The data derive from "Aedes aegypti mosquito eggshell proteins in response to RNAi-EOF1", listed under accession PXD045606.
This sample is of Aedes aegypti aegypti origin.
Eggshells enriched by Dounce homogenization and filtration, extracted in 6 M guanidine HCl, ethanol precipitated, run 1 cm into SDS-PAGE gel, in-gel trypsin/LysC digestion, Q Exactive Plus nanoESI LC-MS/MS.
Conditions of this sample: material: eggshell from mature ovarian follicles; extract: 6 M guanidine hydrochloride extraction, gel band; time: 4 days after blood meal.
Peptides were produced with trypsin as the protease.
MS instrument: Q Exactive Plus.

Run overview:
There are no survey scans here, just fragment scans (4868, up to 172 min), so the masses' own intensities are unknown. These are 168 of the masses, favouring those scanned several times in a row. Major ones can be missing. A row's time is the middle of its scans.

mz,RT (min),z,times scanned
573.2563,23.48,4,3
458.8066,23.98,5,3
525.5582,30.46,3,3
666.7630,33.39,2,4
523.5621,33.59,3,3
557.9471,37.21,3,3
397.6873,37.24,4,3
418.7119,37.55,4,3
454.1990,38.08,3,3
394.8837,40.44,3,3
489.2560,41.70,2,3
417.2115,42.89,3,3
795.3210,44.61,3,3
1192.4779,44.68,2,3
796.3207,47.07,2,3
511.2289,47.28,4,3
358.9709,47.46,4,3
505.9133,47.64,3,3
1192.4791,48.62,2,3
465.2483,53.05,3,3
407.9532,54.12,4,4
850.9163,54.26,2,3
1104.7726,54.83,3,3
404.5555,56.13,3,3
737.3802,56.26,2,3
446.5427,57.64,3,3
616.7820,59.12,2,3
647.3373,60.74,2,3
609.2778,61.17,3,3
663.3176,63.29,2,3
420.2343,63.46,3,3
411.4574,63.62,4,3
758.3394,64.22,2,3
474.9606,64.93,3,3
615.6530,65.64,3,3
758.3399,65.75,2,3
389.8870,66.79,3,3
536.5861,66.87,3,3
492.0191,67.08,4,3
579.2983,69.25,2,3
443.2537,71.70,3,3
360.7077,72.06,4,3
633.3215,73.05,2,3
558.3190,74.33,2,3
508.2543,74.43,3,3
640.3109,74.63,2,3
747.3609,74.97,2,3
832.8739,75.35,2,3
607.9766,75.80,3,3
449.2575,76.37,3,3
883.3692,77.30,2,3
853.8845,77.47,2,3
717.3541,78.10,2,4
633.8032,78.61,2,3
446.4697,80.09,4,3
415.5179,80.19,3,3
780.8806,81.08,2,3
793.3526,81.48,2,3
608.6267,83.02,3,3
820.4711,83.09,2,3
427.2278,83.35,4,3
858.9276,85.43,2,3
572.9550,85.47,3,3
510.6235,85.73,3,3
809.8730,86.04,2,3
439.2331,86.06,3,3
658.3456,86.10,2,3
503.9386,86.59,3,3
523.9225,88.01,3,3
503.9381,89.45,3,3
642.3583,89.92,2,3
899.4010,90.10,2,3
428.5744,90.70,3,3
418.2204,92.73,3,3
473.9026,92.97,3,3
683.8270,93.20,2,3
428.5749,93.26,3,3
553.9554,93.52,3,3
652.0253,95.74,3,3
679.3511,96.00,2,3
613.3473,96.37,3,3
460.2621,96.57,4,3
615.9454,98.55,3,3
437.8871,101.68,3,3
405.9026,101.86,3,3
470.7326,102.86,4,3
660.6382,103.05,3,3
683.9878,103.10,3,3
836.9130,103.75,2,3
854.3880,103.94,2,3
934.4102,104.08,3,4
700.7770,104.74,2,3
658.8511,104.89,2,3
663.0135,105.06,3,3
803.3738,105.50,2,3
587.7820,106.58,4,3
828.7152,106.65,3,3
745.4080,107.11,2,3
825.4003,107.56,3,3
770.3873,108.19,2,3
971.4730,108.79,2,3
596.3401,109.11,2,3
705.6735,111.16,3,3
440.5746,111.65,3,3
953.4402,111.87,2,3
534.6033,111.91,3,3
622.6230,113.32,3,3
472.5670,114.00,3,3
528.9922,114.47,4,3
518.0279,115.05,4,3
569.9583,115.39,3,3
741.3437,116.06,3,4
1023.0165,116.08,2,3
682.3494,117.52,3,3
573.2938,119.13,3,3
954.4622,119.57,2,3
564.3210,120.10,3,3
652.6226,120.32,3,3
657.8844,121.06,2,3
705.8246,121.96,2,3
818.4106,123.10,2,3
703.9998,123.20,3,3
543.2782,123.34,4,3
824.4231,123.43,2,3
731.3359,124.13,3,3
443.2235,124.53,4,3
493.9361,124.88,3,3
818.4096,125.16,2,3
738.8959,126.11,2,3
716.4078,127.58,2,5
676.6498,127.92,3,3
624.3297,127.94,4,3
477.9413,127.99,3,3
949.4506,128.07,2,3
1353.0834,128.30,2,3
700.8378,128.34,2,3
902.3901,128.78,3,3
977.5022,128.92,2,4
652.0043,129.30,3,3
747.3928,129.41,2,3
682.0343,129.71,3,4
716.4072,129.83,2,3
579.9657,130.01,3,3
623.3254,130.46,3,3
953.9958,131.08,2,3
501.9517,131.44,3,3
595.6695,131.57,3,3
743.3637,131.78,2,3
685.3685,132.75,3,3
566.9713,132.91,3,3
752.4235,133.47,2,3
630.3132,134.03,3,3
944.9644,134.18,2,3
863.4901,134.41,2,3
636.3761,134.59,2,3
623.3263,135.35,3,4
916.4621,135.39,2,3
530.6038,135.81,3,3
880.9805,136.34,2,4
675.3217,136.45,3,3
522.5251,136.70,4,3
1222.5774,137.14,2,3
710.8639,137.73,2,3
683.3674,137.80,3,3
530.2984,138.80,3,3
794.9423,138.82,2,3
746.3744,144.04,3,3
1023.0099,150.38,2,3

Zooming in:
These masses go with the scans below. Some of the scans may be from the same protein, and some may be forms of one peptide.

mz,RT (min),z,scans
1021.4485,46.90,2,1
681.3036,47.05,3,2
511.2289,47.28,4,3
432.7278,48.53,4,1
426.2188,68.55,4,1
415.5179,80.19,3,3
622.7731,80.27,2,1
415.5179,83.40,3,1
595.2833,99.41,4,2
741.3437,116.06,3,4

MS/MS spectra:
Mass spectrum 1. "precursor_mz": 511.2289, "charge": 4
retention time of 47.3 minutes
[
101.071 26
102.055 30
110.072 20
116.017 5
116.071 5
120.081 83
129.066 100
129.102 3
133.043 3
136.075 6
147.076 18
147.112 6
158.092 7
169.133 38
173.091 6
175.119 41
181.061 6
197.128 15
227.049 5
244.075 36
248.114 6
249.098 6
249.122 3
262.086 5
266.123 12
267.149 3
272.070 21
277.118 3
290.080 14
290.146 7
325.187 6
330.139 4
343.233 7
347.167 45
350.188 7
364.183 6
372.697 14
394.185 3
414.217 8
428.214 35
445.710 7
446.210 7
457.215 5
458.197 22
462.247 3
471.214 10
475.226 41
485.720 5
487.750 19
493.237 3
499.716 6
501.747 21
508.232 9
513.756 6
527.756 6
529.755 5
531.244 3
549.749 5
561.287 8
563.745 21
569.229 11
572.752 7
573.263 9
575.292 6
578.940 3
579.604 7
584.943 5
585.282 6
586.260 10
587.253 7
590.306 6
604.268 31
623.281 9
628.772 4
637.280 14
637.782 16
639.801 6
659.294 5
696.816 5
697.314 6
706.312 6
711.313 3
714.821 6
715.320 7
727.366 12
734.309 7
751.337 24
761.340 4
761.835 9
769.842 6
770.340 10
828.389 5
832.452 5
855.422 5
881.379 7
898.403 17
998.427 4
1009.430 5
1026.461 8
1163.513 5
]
Fragment assignments: {"y1+": 175.119, "y2+": 290.146, "y3+": 347.167, "y4+": 475.226, "y5+": 604.268, "y6+": 751.337, "y7+": 898.403, "y8+": 1026.461, "y9+": 1163.513, "y11++": 714.821, "y13++": 828.389, "y14+++": 584.943, "b2+": 290.080, "b9++": 572.752, "y1-NH3+": 158.092, "y3-NH3+": 330.139, "y4-H2O+": 457.215, "y4-NH3+": 458.197, "y5-H2O+": 586.260, "y6-NH3+": 734.309, "y7-NH3+": 881.379, "y8-NH3+": 1009.430, "y9-H2O++": 573.263, "y11-NH3++": 706.312, "y12-H2O++": 769.842, "y12-NH3++": 770.340, "b2-H2O+": 272.070, "b8-H2O+": 998.427, "b8-H2O++": 499.716, "b9-H2O++": 563.745, "b10-H2O++": 637.280, "b11-NH3++": 711.313, "a1+": 102.055, "a2+": 262.086, "int(PV-CO)": 169.133, "int(PV)": 197.128, "int(FE-CO)": 249.122, "int(QH)": 266.123, "int(FE)": 277.118, "int(PVQ)": 325.187, "int(QHQ)": 394.185, "int(PVQH)": 462.247, "int(QHQH)": 531.244, "int(PVQHQ)": 590.306, "int(PVQHQH)": 727.366, "immonium Q": 101.071, "immonium H": 110.072, "immonium F": 120.081, "immonium C(cam)": 133.043, "y14+++ iso1": 585.282, "b10-H2O++ iso1": 637.782, "y11++ iso1": 715.320}
Ranking:
  EC(+57.02)PVQHQHQFFEQGDR [firm]

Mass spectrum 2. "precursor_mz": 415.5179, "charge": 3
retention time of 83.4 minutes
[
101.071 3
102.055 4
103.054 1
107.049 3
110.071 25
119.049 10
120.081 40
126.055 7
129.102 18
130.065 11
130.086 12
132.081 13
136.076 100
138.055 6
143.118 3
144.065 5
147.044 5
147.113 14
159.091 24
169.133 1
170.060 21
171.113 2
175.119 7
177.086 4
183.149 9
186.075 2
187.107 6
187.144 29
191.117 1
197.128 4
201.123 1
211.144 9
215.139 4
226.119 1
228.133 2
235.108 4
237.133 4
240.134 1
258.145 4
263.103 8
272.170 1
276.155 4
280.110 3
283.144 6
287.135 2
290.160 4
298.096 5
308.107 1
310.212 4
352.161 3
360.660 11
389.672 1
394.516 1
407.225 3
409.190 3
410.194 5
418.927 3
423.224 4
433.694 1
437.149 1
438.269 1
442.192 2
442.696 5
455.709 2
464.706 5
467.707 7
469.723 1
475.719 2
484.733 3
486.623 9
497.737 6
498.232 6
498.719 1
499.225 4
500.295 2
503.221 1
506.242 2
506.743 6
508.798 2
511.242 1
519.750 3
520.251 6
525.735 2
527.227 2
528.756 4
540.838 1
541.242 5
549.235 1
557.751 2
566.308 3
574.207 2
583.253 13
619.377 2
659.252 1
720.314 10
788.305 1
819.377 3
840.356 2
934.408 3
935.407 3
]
Fragment assignments: {"y1+": 147.113, "y2+": 276.155, "y3+": 423.224, "y4+": 583.253, "y5+": 720.314, "y5++": 360.660, "y6+": 819.377, "y6++": 410.194, "y7+": 934.408, "y7++": 467.707, "y8++": 541.242, "y1-H2O+": 129.102, "y1-NH3+": 130.086, "y2-H2O+": 258.145, "a2+": 283.144, "int(FD-CO)": 235.108, "int(VH)": 237.133, "int(FD)": 263.103, "int(C(+57.02)F-CO)": 280.110, "int(HC(+57.02))": 298.096, "int(C(+57.02)F)": 308.107, "int(DVH)": 352.161, "int(C(+57.02)FE)": 437.149, "int(HC(+57.02)FE)": 574.207, "immonium E": 102.055, "immonium H": 110.071, "immonium F": 120.081, "immonium Y": 136.076, "y7+ iso1": 935.407}
Ranking:
  YFDVHC(+57.02)FEK [firm]

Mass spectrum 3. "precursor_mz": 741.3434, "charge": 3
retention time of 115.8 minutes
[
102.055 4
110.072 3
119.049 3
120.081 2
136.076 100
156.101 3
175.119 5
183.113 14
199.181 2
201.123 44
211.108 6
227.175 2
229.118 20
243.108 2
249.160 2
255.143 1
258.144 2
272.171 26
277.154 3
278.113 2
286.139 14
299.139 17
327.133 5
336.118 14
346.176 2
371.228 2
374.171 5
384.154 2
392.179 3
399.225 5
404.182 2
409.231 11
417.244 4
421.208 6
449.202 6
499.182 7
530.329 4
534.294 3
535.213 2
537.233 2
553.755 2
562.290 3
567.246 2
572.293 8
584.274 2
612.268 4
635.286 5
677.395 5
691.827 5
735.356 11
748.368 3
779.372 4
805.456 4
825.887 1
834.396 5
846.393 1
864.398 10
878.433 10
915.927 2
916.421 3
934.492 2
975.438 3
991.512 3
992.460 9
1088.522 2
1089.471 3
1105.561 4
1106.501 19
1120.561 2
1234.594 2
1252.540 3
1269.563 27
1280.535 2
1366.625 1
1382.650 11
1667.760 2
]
Fragment assignments: {"y1+": 175.119, "y2+": 272.171, "y3+": 409.231, "y4+": 572.293, "y5+": 735.356, "y6+": 864.398, "y7+": 992.460, "y8+": 1106.501, "y8++": 553.755, "y9+": 1269.563, "y9++": 635.286, "y10+": 1382.650, "y10++": 691.827, "y11++": 748.368, "y13++": 834.396, "y14++": 915.927, "b2+": 229.118, "b3+": 392.179, "b5+": 612.268, "y2-NH3+": 255.143, "y6-H2O+": 846.393, "y7-NH3+": 975.438, "y8-NH3+": 1089.471, "y9-NH3+": 1252.540, "y13-NH3++": 825.887, "b2-H2O+": 211.108, "b3-H2O+": 374.171, "b4-H2O+": 537.233, "a1+": 102.055, "a2+": 201.123, "a5+": 584.274, "int(II-CO)": 199.181, "int(II)": 227.175, "int(NQ)": 243.108, "int(IY-CO)": 249.160, "int(IY)": 277.154, "int(YN)": 278.113, "int(GDI)": 286.139, "int(YY-CO)": 299.139, "int(YY)": 327.133, "int(YGD)": 336.118, "int(YYG)": 384.154, "int(GDII)": 399.225, "int(YGDI)": 449.202, "int(YYGD)": 499.182, "int(YNQE)": 535.213, "immonium H": 110.072, "immonium Y": 136.076, "y14++ iso1": 916.421}
Ranking:
  EVYYGDIIYNQEYYHPR [firm]

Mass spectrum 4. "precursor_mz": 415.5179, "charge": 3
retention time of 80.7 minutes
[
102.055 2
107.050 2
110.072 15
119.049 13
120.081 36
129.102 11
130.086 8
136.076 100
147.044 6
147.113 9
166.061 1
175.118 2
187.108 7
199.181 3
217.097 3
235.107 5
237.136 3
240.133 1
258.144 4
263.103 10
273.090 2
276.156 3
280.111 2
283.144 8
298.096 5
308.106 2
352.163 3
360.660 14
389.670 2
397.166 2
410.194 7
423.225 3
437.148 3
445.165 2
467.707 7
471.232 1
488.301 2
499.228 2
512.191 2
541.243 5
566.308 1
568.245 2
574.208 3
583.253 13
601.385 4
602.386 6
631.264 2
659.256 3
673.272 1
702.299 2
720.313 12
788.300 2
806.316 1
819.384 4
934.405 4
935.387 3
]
The same precursor as scan 2, but 3 min earlier. The peaks in common include that scan's y4+, y5+, y5++, y6+, y6++, y7+, y7++ and y8++.
Fragment assignments: {"y1+": 147.113, "y2+": 276.156, "y3+": 423.225, "y4+": 583.253, "y5+": 720.313, "y5++": 360.660, "y6+": 819.384, "y6++": 410.194, "y7+": 934.405, "y7++": 467.707, "y8++": 541.243, "y1-H2O+": 129.102, "y1-NH3+": 130.086, "y2-H2O+": 258.144, "y5-H2O+": 702.299, "a2+": 283.144, "int(FD-CO)": 235.107, "int(VH)": 237.136, "int(FD)": 263.103, "int(C(+57.02)F-CO)": 280.111, "int(HC(+57.02))": 298.096, "int(C(+57.02)F)": 308.106, "int(DVH)": 352.163, "int(VHC(+57.02))": 397.166, "int(C(+57.02)FE)": 437.148, "int(HC(+57.02)F)": 445.165, "int(FDVH)": 499.228, "int(DVHC(+57.02))": 512.191, "int(HC(+57.02)FE)": 574.208, "immonium E": 102.055, "immonium H": 110.072, "immonium F": 120.081, "immonium Y": 136.076}
Ranking:
  YFDVHC(+57.02)FEK [firm]

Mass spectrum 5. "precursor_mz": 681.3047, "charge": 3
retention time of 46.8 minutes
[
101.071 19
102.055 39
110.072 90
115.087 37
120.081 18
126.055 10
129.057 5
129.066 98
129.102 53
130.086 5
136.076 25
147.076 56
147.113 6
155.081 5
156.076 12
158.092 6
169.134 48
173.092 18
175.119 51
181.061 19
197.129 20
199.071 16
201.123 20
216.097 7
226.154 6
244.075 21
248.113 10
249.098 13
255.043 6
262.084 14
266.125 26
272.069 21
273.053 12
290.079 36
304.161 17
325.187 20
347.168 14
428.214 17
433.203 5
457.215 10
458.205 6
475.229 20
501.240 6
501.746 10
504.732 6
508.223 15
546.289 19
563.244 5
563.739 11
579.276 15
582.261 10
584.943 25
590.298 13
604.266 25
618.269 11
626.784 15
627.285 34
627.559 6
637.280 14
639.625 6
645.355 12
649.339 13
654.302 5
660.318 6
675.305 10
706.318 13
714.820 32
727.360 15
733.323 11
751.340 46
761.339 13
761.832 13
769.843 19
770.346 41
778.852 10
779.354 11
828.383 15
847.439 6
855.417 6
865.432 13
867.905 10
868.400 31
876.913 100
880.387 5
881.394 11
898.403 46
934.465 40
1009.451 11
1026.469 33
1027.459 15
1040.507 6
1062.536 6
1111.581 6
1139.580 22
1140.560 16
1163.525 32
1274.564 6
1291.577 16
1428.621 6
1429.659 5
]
Same neutral mass as scan 1, at another charge and at about the same time. Shared peaks include scan 1's y5+, y6+, y7+, y8+, y9+, y11++, y13++ and y14+++.
Fragment assignments: {"y1+": 175.119, "y3+": 347.168, "y4+": 475.229, "y5+": 604.266, "y6+": 751.340, "y7+": 898.403, "y8+": 1026.469, "y9+": 1163.525, "y9++": 582.261, "y11+": 1428.621, "y11++": 714.820, "y12++": 778.852, "y13++": 828.383, "y14++": 876.913, "y14+++": 584.943, "b2+": 290.079, "b10+": 1291.577, "y1-NH3+": 158.092, "y4-H2O+": 457.215, "y4-NH3+": 458.205, "y7-H2O+": 880.387, "y7-NH3+": 881.394, "y8-NH3+": 1009.451, "y8-H2O++": 504.732, "y10-NH3+": 1274.564, "y11-NH3++": 706.318, "y12-H2O++": 769.843, "y12-NH3++": 770.346, "y14-H2O++": 867.905, "y14-NH3++": 868.400, "b2-H2O+": 272.069, "b6-H2O+": 733.323, "b9-H2O++": 563.739, "b10-H2O++": 637.280, "a1+": 102.055, "a2+": 262.084, "prec-H2O+++": 675.305, "int(PV-CO)": 169.134, "int(PV)": 197.129, "int(QH)": 266.125, "int(PVQ)": 325.187, "int(PVQHQH)": 727.360, "immonium Q": 101.071, "immonium H": 110.072, "immonium F": 120.081, "y12++ iso1": 779.354}
Ranking:
  EC(+57.02)PVQHQHQFFEQGDR [firm]

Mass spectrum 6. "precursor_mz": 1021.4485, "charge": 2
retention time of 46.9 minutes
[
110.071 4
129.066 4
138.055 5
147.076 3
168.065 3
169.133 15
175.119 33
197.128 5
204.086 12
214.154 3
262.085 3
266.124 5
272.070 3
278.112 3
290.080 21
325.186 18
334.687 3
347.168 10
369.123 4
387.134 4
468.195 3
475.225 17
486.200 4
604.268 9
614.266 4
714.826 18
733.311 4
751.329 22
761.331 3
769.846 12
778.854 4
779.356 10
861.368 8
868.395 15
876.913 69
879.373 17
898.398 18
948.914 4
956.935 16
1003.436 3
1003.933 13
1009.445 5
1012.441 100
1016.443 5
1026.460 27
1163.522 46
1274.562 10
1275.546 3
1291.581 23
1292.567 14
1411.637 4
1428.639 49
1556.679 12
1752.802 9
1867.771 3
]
Same neutral mass as scan 1, at another charge and at about the same time. Recurring here: scan 1's y1+, y3+, y4+, y5+, y7+, y8+, y9+ and y11++.
Fragment assignments: {"y1+": 175.119, "y3+": 347.168, "y4+": 475.225, "y5+": 604.268, "y7+": 898.398, "y8+": 1026.460, "y9+": 1163.522, "y11+": 1428.639, "y11++": 714.826, "y12+": 1556.679, "y12++": 778.854, "y14+": 1752.802, "y14++": 876.913, "y15++": 956.935, "b2+": 290.080, "b3+": 387.134, "b4+": 486.200, "b5+": 614.266, "b6+": 751.329, "b7+": 879.373, "b8+": 1016.443, "b10+": 1291.581, "b15+": 1867.771, "y8-NH3+": 1009.445, "y12-H2O++": 769.846, "y14-NH3++": 868.395, "b2-H2O+": 272.070, "b3-H2O+": 369.123, "b4-H2O+": 468.195, "b6-H2O+": 733.311, "b7-H2O+": 861.368, "a2+": 262.085, "prec-H2O++": 1012.441, "int(PV-CO)": 169.133, "int(PV)": 197.128, "int(QH)": 266.124, "int(PVQ)": 325.186, "immonium H": 110.071}
Ranking:
  EC(+57.02)PVQHQHQFFEQGDR [firm]

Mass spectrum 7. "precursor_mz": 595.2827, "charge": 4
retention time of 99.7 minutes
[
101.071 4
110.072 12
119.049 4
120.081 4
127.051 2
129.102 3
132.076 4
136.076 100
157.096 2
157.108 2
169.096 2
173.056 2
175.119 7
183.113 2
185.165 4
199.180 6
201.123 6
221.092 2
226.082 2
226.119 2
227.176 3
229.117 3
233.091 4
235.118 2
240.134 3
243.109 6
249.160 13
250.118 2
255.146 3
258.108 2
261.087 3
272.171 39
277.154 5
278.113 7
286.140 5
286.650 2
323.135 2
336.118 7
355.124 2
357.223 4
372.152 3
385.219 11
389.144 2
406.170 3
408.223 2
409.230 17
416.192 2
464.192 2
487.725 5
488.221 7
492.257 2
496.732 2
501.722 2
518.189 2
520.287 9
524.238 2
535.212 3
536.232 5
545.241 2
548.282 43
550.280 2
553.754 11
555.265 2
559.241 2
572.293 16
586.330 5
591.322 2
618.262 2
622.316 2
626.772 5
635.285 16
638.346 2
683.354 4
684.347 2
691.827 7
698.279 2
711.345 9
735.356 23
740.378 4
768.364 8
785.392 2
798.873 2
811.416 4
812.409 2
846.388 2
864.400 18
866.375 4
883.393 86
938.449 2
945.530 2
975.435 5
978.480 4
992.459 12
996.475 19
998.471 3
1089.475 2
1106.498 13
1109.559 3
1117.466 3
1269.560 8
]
Relative to scan 3, the neutral mass is about 156.09 Da heavier. Recurring here: scan 3's y5+, y6+, y7+, y8+, y8++, y9+, y9++ and y10++. Shifted by that mass: that scan's b2+ to 385.219 (b3+ here), b3+ to 548.282 (b4+ here), b5+ to 768.364 (b6+ here).
Fragment assignments: {"y1+": 175.119, "y2+": 272.171, "y3+": 409.230, "y4+": 572.293, "y4++": 286.650, "y5+": 735.356, "y6+": 864.400, "y7+": 992.459, "y7++": 496.732, "y8+": 1106.498, "y8++": 553.754, "y9+": 1269.560, "y9++": 635.285, "y10++": 691.827, "b3+": 385.219, "b4+": 548.282, "b5+": 711.345, "b6+": 768.364, "b7+": 883.393, "b8+": 996.475, "b9+": 1109.559, "y1-H2O+": 157.108, "y2-NH3+": 255.146, "y4-NH3+": 555.265, "y6-H2O+": 846.388, "y7-NH3+": 975.435, "y7-H2O++": 487.725, "y7-NH3++": 488.221, "y8-NH3+": 1089.475, "y8-NH3++": 545.241, "y9-NH3++": 626.772, "b7-NH3+": 866.375, "a3+": 357.223, "a4+": 520.287, "a5+": 683.354, "int(GD)": 173.056, "int(II-CO)": 199.180, "int(EV-CO)": 201.123, "int(YG)": 221.092, "int(II)": 227.176, "int(EV)": 229.117, "int(HP)": 235.118, "int(NQ)": 243.109, "int(IY-CO)": 249.160, "int(YN-CO)": 250.118, "int(QE)": 258.108, "int(IY)": 277.154, "int(YN)": 278.113, "int(GDI)": 286.140, "int(YGD)": 336.118, "int(NQE)": 372.152, "int(YNQ)": 406.170, "int(YYH)": 464.192, "int(YNQE)": 535.212, "immonium Q": 101.071, "immonium H": 110.072, "immonium Y": 136.076}
Ranking:
  REVYYGDIIYNQEYYHPR [firm]

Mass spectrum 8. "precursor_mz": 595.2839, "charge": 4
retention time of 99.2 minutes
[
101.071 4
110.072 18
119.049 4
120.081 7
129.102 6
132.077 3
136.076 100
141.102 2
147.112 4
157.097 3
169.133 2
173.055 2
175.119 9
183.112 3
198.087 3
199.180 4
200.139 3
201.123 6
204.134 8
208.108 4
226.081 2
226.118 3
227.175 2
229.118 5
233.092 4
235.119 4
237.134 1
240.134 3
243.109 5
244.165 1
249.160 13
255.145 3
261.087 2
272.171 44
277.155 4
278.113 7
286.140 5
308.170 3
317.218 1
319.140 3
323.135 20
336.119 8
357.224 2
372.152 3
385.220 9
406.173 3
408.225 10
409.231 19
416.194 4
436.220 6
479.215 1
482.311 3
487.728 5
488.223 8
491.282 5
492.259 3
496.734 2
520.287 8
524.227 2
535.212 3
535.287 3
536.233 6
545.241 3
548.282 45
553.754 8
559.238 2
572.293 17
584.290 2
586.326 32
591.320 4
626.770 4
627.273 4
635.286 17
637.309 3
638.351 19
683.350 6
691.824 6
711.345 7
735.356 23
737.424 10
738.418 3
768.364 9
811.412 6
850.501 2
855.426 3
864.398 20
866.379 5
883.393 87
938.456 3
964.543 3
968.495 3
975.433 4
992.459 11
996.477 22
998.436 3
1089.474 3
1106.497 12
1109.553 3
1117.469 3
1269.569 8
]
The same precursor as scan 7. Recurring here: scan 7's y6+, y7+, y7++, y8+, y8++, y9+, y9++ and y10++.
Fragment assignments: {"y1+": 175.119, "y2+": 272.171, "y3+": 409.231, "y4+": 572.293, "y5+": 735.356, "y6+": 864.398, "y7+": 992.459, "y7++": 496.734, "y8+": 1106.497, "y8++": 553.754, "y9+": 1269.569, "y9++": 635.286, "y10++": 691.824, "b3+": 385.220, "b4+": 548.282, "b5+": 711.345, "b6+": 768.364, "b7+": 883.393, "b8+": 996.477, "b9+": 1109.553, "y2-NH3+": 255.145, "y7-NH3+": 975.433, "y7-H2O++": 487.728, "y7-NH3++": 488.223, "y8-NH3+": 1089.474, "y8-NH3++": 545.241, "y9-NH3++": 626.770, "a3+": 357.224, "a4+": 520.287, "a5+": 683.350, "int(GD)": 173.055, "int(II-CO)": 199.180, "int(EV-CO)": 201.123, "int(II)": 227.175, "int(EV)": 229.118, "int(HP)": 235.119, "int(NQ)": 243.109, "int(IY-CO)": 249.160, "int(IY)": 277.155, "int(YN)": 278.113, "int(GDI)": 286.140, "int(YGD)": 336.119, "int(NQE)": 372.152, "int(YNQ)": 406.173, "int(YNQE)": 535.212, "immonium Q": 101.071, "immonium H": 110.072, "immonium Y": 136.076, "y9-NH3++ iso1": 627.273}
Ranking:
  REVYYGDIIYNQEYYHPR [firm]

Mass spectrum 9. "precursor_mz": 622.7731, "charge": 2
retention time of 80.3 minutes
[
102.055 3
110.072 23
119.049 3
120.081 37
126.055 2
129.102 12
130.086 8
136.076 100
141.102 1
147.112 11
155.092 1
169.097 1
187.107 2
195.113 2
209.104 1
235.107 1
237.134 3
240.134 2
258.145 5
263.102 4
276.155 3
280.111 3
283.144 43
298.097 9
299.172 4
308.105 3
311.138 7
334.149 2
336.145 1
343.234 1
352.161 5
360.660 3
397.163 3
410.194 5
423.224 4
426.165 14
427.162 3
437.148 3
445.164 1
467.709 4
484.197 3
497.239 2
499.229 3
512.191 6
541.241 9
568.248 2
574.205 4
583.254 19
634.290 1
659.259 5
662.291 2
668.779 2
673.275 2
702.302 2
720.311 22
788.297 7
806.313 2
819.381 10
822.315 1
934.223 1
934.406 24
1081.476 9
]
Same neutral mass as scan 2, at another charge, but 3 min earlier. Recurring here: scan 2's y4+, y5+, y5++, y6+, y6++, y7+, y7++ and y8++.
Fragment assignments: {"y1+": 147.112, "y2+": 276.155, "y3+": 423.224, "y4+": 583.254, "y5+": 720.311, "y5++": 360.660, "y6+": 819.381, "y6++": 410.194, "y7+": 934.406, "y7++": 467.709, "y8+": 1081.476, "y8++": 541.241, "b2+": 311.138, "b3+": 426.165, "b5+": 662.291, "b6+": 822.315, "y1-H2O+": 129.102, "y1-NH3+": 130.086, "y2-H2O+": 258.145, "y5-H2O+": 702.302, "a2+": 283.144, "int(FD-CO)": 235.107, "int(VH)": 237.134, "int(FD)": 263.102, "int(C(+57.02)F-CO)": 280.111, "int(HC(+57.02))": 298.097, "int(C(+57.02)F)": 308.105, "int(DVH)": 352.161, "int(VHC(+57.02))": 397.163, "int(C(+57.02)FE)": 437.148, "int(HC(+57.02)F)": 445.164, "int(FDVH)": 499.229, "int(DVHC(+57.02))": 512.191, "int(HC(+57.02)FE)": 574.205, "immonium E": 102.055, "immonium H": 110.072, "immonium F": 120.081, "immonium Y": 136.076}
Ranking:
  YFDVHC(+57.02)FEK [firm]

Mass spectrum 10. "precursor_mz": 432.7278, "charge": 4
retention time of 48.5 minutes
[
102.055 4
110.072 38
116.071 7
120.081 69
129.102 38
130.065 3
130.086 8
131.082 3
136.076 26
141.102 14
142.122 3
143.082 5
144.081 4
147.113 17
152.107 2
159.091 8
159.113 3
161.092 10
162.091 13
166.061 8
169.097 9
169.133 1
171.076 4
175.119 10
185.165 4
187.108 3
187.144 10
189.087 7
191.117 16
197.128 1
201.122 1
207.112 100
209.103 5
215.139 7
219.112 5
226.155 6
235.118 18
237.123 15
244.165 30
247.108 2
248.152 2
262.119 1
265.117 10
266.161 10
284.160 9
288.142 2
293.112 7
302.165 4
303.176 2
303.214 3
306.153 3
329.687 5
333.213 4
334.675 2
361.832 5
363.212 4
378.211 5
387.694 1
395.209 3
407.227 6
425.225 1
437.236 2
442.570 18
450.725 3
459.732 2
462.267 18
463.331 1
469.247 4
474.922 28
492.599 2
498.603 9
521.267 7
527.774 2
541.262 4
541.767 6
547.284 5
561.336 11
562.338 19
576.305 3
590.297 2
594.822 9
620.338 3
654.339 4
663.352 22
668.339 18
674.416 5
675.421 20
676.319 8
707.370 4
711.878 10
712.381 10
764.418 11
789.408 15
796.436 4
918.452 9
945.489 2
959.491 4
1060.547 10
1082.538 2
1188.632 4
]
Fragment assignments: {"y1+": 147.113, "y2+": 244.165, "y3+": 407.227, "y4+": 521.267, "y6+": 796.436, "y7+": 959.491, "y9+": 1188.632, "y9++": 594.822, "y10++": 663.352, "y10+++": 442.570, "y11++": 711.878, "y11+++": 474.922, "y12+++": 498.603, "b6+": 668.339, "b6++": 334.675, "b9+": 1060.547, "y1-H2O+": 129.102, "y1-NH3+": 130.086, "y2-H2O+": 226.155, "y10-H2O++": 654.339, "a2+": 207.112, "int(AP-CO)": 141.102, "int(AP)": 169.097, "int(FA-CO)": 191.117, "int(FA)": 219.112, "int(PH)": 235.118, "int(TY-CO)": 237.123, "int(TY-H2O)": 247.108, "int(FN)": 262.119, "int(TY)": 265.117, "int(HK)": 266.161, "int(APH)": 306.153, "int(PHK)": 363.212, "immonium H": 110.072, "immonium F": 120.081, "immonium Y": 136.076, "y11++ iso1": 712.381}
Ranking:
  SFAPHKTYKFNYPK [firm]

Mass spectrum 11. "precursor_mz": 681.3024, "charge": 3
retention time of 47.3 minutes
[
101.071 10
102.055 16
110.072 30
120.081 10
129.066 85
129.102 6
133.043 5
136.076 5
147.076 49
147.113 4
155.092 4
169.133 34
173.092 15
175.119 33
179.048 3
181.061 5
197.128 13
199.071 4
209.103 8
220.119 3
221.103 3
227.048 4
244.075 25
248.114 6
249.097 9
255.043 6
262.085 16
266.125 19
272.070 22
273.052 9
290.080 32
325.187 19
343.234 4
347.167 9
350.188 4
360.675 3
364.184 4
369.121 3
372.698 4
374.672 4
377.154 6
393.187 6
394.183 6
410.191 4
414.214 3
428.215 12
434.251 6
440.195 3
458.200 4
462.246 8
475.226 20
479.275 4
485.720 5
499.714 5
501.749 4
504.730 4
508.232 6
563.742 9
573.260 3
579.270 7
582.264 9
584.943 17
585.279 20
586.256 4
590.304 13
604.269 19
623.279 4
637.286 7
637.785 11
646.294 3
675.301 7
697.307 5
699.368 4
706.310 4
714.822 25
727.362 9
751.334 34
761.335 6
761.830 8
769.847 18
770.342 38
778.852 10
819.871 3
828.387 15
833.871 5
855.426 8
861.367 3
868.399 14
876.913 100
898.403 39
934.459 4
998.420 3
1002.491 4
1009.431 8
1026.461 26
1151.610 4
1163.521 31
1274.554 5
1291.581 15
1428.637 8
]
Same neutral mass as scan 1, at another charge and at about the same time. Shared peaks include scan 1's y4+, y5+, y7+, y8+, y9+, y11++, y13++ and y14+++.
Fragment assignments: {"y1+": 175.119, "y3+": 347.167, "y4+": 475.226, "y5+": 604.269, "y7+": 898.403, "y8+": 1026.461, "y9+": 1163.521, "y9++": 582.264, "y11+": 1428.637, "y11++": 714.822, "y12++": 778.852, "y13++": 828.387, "y14++": 876.913, "y14+++": 584.943, "b2+": 290.080, "b7++": 440.195, "y4-NH3+": 458.200, "y5-H2O+": 586.256, "y8-NH3+": 1009.431, "y8-H2O++": 504.730, "y9-H2O++": 573.260, "y10-NH3++": 637.785, "y11-NH3++": 706.310, "y12-H2O++": 769.847, "y12-NH3++": 770.342, "y13-NH3++": 819.871, "y14-NH3++": 868.399, "b2-H2O+": 272.070, "b3-H2O+": 369.121, "b7-H2O+": 861.367, "b8-H2O+": 998.420, "b8-H2O++": 499.714, "b9-H2O++": 563.742, "b10-H2O++": 637.286, "a1+": 102.055, "a2+": 262.085, "prec-H2O+++": 675.301, "int(PV-CO)": 169.133, "int(PV)": 197.128, "int(QH)": 266.125, "int(PVQ)": 325.187, "int(QHQ)": 394.183, "int(PVQH)": 462.246, "int(PVQHQ)": 590.304, "int(PVQHQH)": 727.362, "immonium Q": 101.071, "immonium H": 110.072, "immonium F": 120.081, "immonium C(cam)": 133.043, "y14+++ iso1": 585.279}
Ranking:
  EC(+57.02)PVQHQHQFFEQGDR [firm]

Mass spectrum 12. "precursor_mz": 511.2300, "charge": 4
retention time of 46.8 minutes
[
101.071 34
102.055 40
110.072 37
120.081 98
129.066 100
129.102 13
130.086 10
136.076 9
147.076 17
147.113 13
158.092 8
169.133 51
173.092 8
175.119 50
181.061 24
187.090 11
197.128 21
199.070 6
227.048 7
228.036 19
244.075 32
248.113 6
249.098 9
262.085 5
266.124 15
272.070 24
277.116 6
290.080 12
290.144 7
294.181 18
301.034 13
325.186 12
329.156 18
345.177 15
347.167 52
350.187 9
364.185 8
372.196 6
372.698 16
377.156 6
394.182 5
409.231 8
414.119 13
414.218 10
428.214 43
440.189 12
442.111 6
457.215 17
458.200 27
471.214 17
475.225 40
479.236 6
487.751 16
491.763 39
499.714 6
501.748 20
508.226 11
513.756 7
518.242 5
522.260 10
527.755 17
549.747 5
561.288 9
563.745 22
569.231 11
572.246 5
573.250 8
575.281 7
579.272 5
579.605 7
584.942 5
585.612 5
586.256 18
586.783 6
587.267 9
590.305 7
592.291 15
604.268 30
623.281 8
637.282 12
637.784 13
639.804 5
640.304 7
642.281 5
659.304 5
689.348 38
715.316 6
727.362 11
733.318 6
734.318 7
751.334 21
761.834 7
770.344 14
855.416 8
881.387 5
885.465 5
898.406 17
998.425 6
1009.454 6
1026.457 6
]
Same neutral mass as scan 5, at another charge and at about the same time. Recurring here: scan 5's b2+, y1+, y3+, y4+, y5+, y7+, y8+ and y14+++.
Fragment assignments: {"y1+": 175.119, "y2+": 290.144, "y3+": 347.167, "y4+": 475.225, "y5+": 604.268, "y7+": 898.406, "y8+": 1026.457, "y14+++": 584.942, "b2+": 290.080, "b7++": 440.189, "y1-NH3+": 158.092, "y3-H2O+": 329.156, "y4-H2O+": 457.215, "y4-NH3+": 458.200, "y5-H2O+": 586.256, "y6-NH3+": 734.318, "y7-NH3+": 881.387, "y9-H2O++": 573.250, "y12-NH3++": 770.344, "b2-H2O+": 272.070, "b6-H2O+": 733.318, "b8-H2O+": 998.425, "b8-H2O++": 499.714, "b9-H2O++": 563.745, "b10-H2O++": 637.282, "a1+": 102.055, "a2+": 262.085, "int(PV-CO)": 169.133, "int(PV)": 197.128, "int(QH)": 266.124, "int(FE)": 277.116, "int(PVQ)": 325.186, "int(QHQ)": 394.182, "int(PVQHQ)": 590.305, "int(PVQHQH)": 727.362, "immonium Q": 101.071, "immonium H": 110.072, "immonium F": 120.081, "b10-H2O++ iso1": 637.784}
Ranking:
  EC(+57.02)PVQHQHQFFEQGDR [firm]

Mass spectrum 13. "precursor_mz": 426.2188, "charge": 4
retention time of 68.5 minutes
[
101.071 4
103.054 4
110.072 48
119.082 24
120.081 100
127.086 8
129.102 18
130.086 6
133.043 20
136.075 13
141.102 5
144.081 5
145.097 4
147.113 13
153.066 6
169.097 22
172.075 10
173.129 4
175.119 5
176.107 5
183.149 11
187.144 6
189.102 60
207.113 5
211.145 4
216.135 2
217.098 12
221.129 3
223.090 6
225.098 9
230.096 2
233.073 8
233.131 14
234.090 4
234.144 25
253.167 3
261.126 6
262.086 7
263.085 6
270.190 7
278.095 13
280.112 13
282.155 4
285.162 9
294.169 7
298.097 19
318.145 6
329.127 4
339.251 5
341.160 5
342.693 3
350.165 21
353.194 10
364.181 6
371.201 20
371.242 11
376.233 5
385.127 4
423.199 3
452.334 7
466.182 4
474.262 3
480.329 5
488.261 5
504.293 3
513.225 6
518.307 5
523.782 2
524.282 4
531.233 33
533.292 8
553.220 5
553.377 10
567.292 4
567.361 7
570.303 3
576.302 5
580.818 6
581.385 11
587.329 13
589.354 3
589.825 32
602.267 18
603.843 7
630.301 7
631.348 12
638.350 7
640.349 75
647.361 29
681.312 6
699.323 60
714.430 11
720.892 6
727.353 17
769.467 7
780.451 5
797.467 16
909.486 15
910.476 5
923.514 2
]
Fragment assignments: {"y1+": 147.113, "y2+": 234.144, "y3+": 371.201, "y4+": 531.233, "y5+": 630.301, "y6+": 727.353, "y6++": 364.181, "y10++": 603.843, "y11++": 647.361, "y12++": 720.892, "b2+": 262.086, "b8++": 488.261, "y1-H2O+": 129.102, "y1-NH3+": 130.086, "y2-H2O+": 216.135, "y3-H2O+": 353.194, "y4-H2O+": 513.225, "y11-H2O++": 638.350, "b7-NH3++": 423.199, "a2+": 234.090, "int(C(+57.02)HS)": 385.127, "int(LRPL)": 480.329, "int(FSLR)": 504.293, "int(PLPVC(+57.02))": 567.292, "immonium H": 110.072, "immonium F": 120.081, "immonium C(cam)": 133.043}
Ranking:
  TC(+57.02)FSLRPLPVC(+57.02)HSK [firm]

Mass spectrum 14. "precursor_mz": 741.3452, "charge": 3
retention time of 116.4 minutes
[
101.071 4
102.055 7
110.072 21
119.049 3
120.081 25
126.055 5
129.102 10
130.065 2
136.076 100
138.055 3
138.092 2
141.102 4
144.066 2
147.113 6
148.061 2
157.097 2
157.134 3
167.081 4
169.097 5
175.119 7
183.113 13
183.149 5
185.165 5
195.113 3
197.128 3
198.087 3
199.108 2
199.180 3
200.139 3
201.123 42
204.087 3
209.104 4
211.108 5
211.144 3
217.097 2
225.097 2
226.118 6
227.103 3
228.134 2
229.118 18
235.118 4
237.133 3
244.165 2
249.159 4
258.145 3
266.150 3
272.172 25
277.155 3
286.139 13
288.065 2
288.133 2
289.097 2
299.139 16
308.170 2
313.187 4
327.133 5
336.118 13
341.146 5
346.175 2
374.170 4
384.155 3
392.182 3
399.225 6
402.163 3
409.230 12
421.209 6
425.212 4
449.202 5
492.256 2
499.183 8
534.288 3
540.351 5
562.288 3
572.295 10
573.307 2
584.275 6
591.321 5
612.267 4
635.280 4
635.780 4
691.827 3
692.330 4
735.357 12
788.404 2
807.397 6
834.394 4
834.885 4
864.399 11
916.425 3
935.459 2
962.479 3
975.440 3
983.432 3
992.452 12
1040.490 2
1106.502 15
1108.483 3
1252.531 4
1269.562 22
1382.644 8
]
The same precursor as scan 3. Shared peaks include scan 3's y6+, y7+, y8+, y9+, y9++, y10+, y10++ and y13++.
Fragment assignments: {"y1+": 175.119, "y2+": 272.172, "y3+": 409.230, "y4+": 572.295, "y5+": 735.357, "y6+": 864.399, "y7+": 992.452, "y8+": 1106.502, "y9+": 1269.562, "y9++": 635.280, "y10+": 1382.644, "y10++": 691.827, "y13++": 834.394, "b2+": 229.118, "b3+": 392.182, "b5+": 612.267, "y7-NH3+": 975.440, "y9-NH3+": 1252.531, "b2-H2O+": 211.108, "b3-H2O+": 374.170, "b8-H2O+": 935.459, "a1+": 102.055, "a2+": 201.123, "a5+": 584.275, "int(HP)": 235.118, "int(IY-CO)": 249.159, "int(IY)": 277.155, "int(GDI)": 286.139, "int(YY-CO)": 299.139, "int(YY)": 327.133, "int(YGD)": 336.118, "int(YYG)": 384.155, "int(GDII)": 399.225, "int(YGDI)": 449.202, "int(YYGD)": 499.183, "immonium Q": 101.071, "immonium H": 110.072, "immonium Y": 136.076, "y9++ iso1": 635.780, "y10++ iso1": 692.330}
Ranking:
  EVYYGDIIYNQEYYHPR [firm]

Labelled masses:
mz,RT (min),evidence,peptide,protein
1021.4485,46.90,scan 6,EC(+57.02)PVQHQHQFFEQGDR,VGA1
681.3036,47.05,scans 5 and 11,EC(+57.02)PVQHQHQFFEQGDR,VGA1
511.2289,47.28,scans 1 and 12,EC(+57.02)PVQHQHQFFEQGDR,VGA1
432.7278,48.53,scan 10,SFAPHKTYKFNYPK,VGA1
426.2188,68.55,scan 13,TC(+57.02)FSLRPLPVC(+57.02)HSK,VGA1
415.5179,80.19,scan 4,YFDVHC(+57.02)FEK,VGA1
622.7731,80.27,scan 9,YFDVHC(+57.02)FEK,VGA1
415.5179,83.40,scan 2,YFDVHC(+57.02)FEK,VGA1
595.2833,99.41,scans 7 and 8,REVYYGDIIYNQEYYHPR,VGA1
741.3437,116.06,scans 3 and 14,EVYYGDIIYNQEYYHPR,VGA1

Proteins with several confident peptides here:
- Scans 1, 2, 3, 4, 5, 6, 7, 8, 9, 10, 11, 12, 13 and 14: 6 peptides of Vitellogenin-A1 (VGA1, Q16927). These scans cover residues 2000-2017, 2080-2109, 2119-2127 and 2149-2162 of its 2169 residues.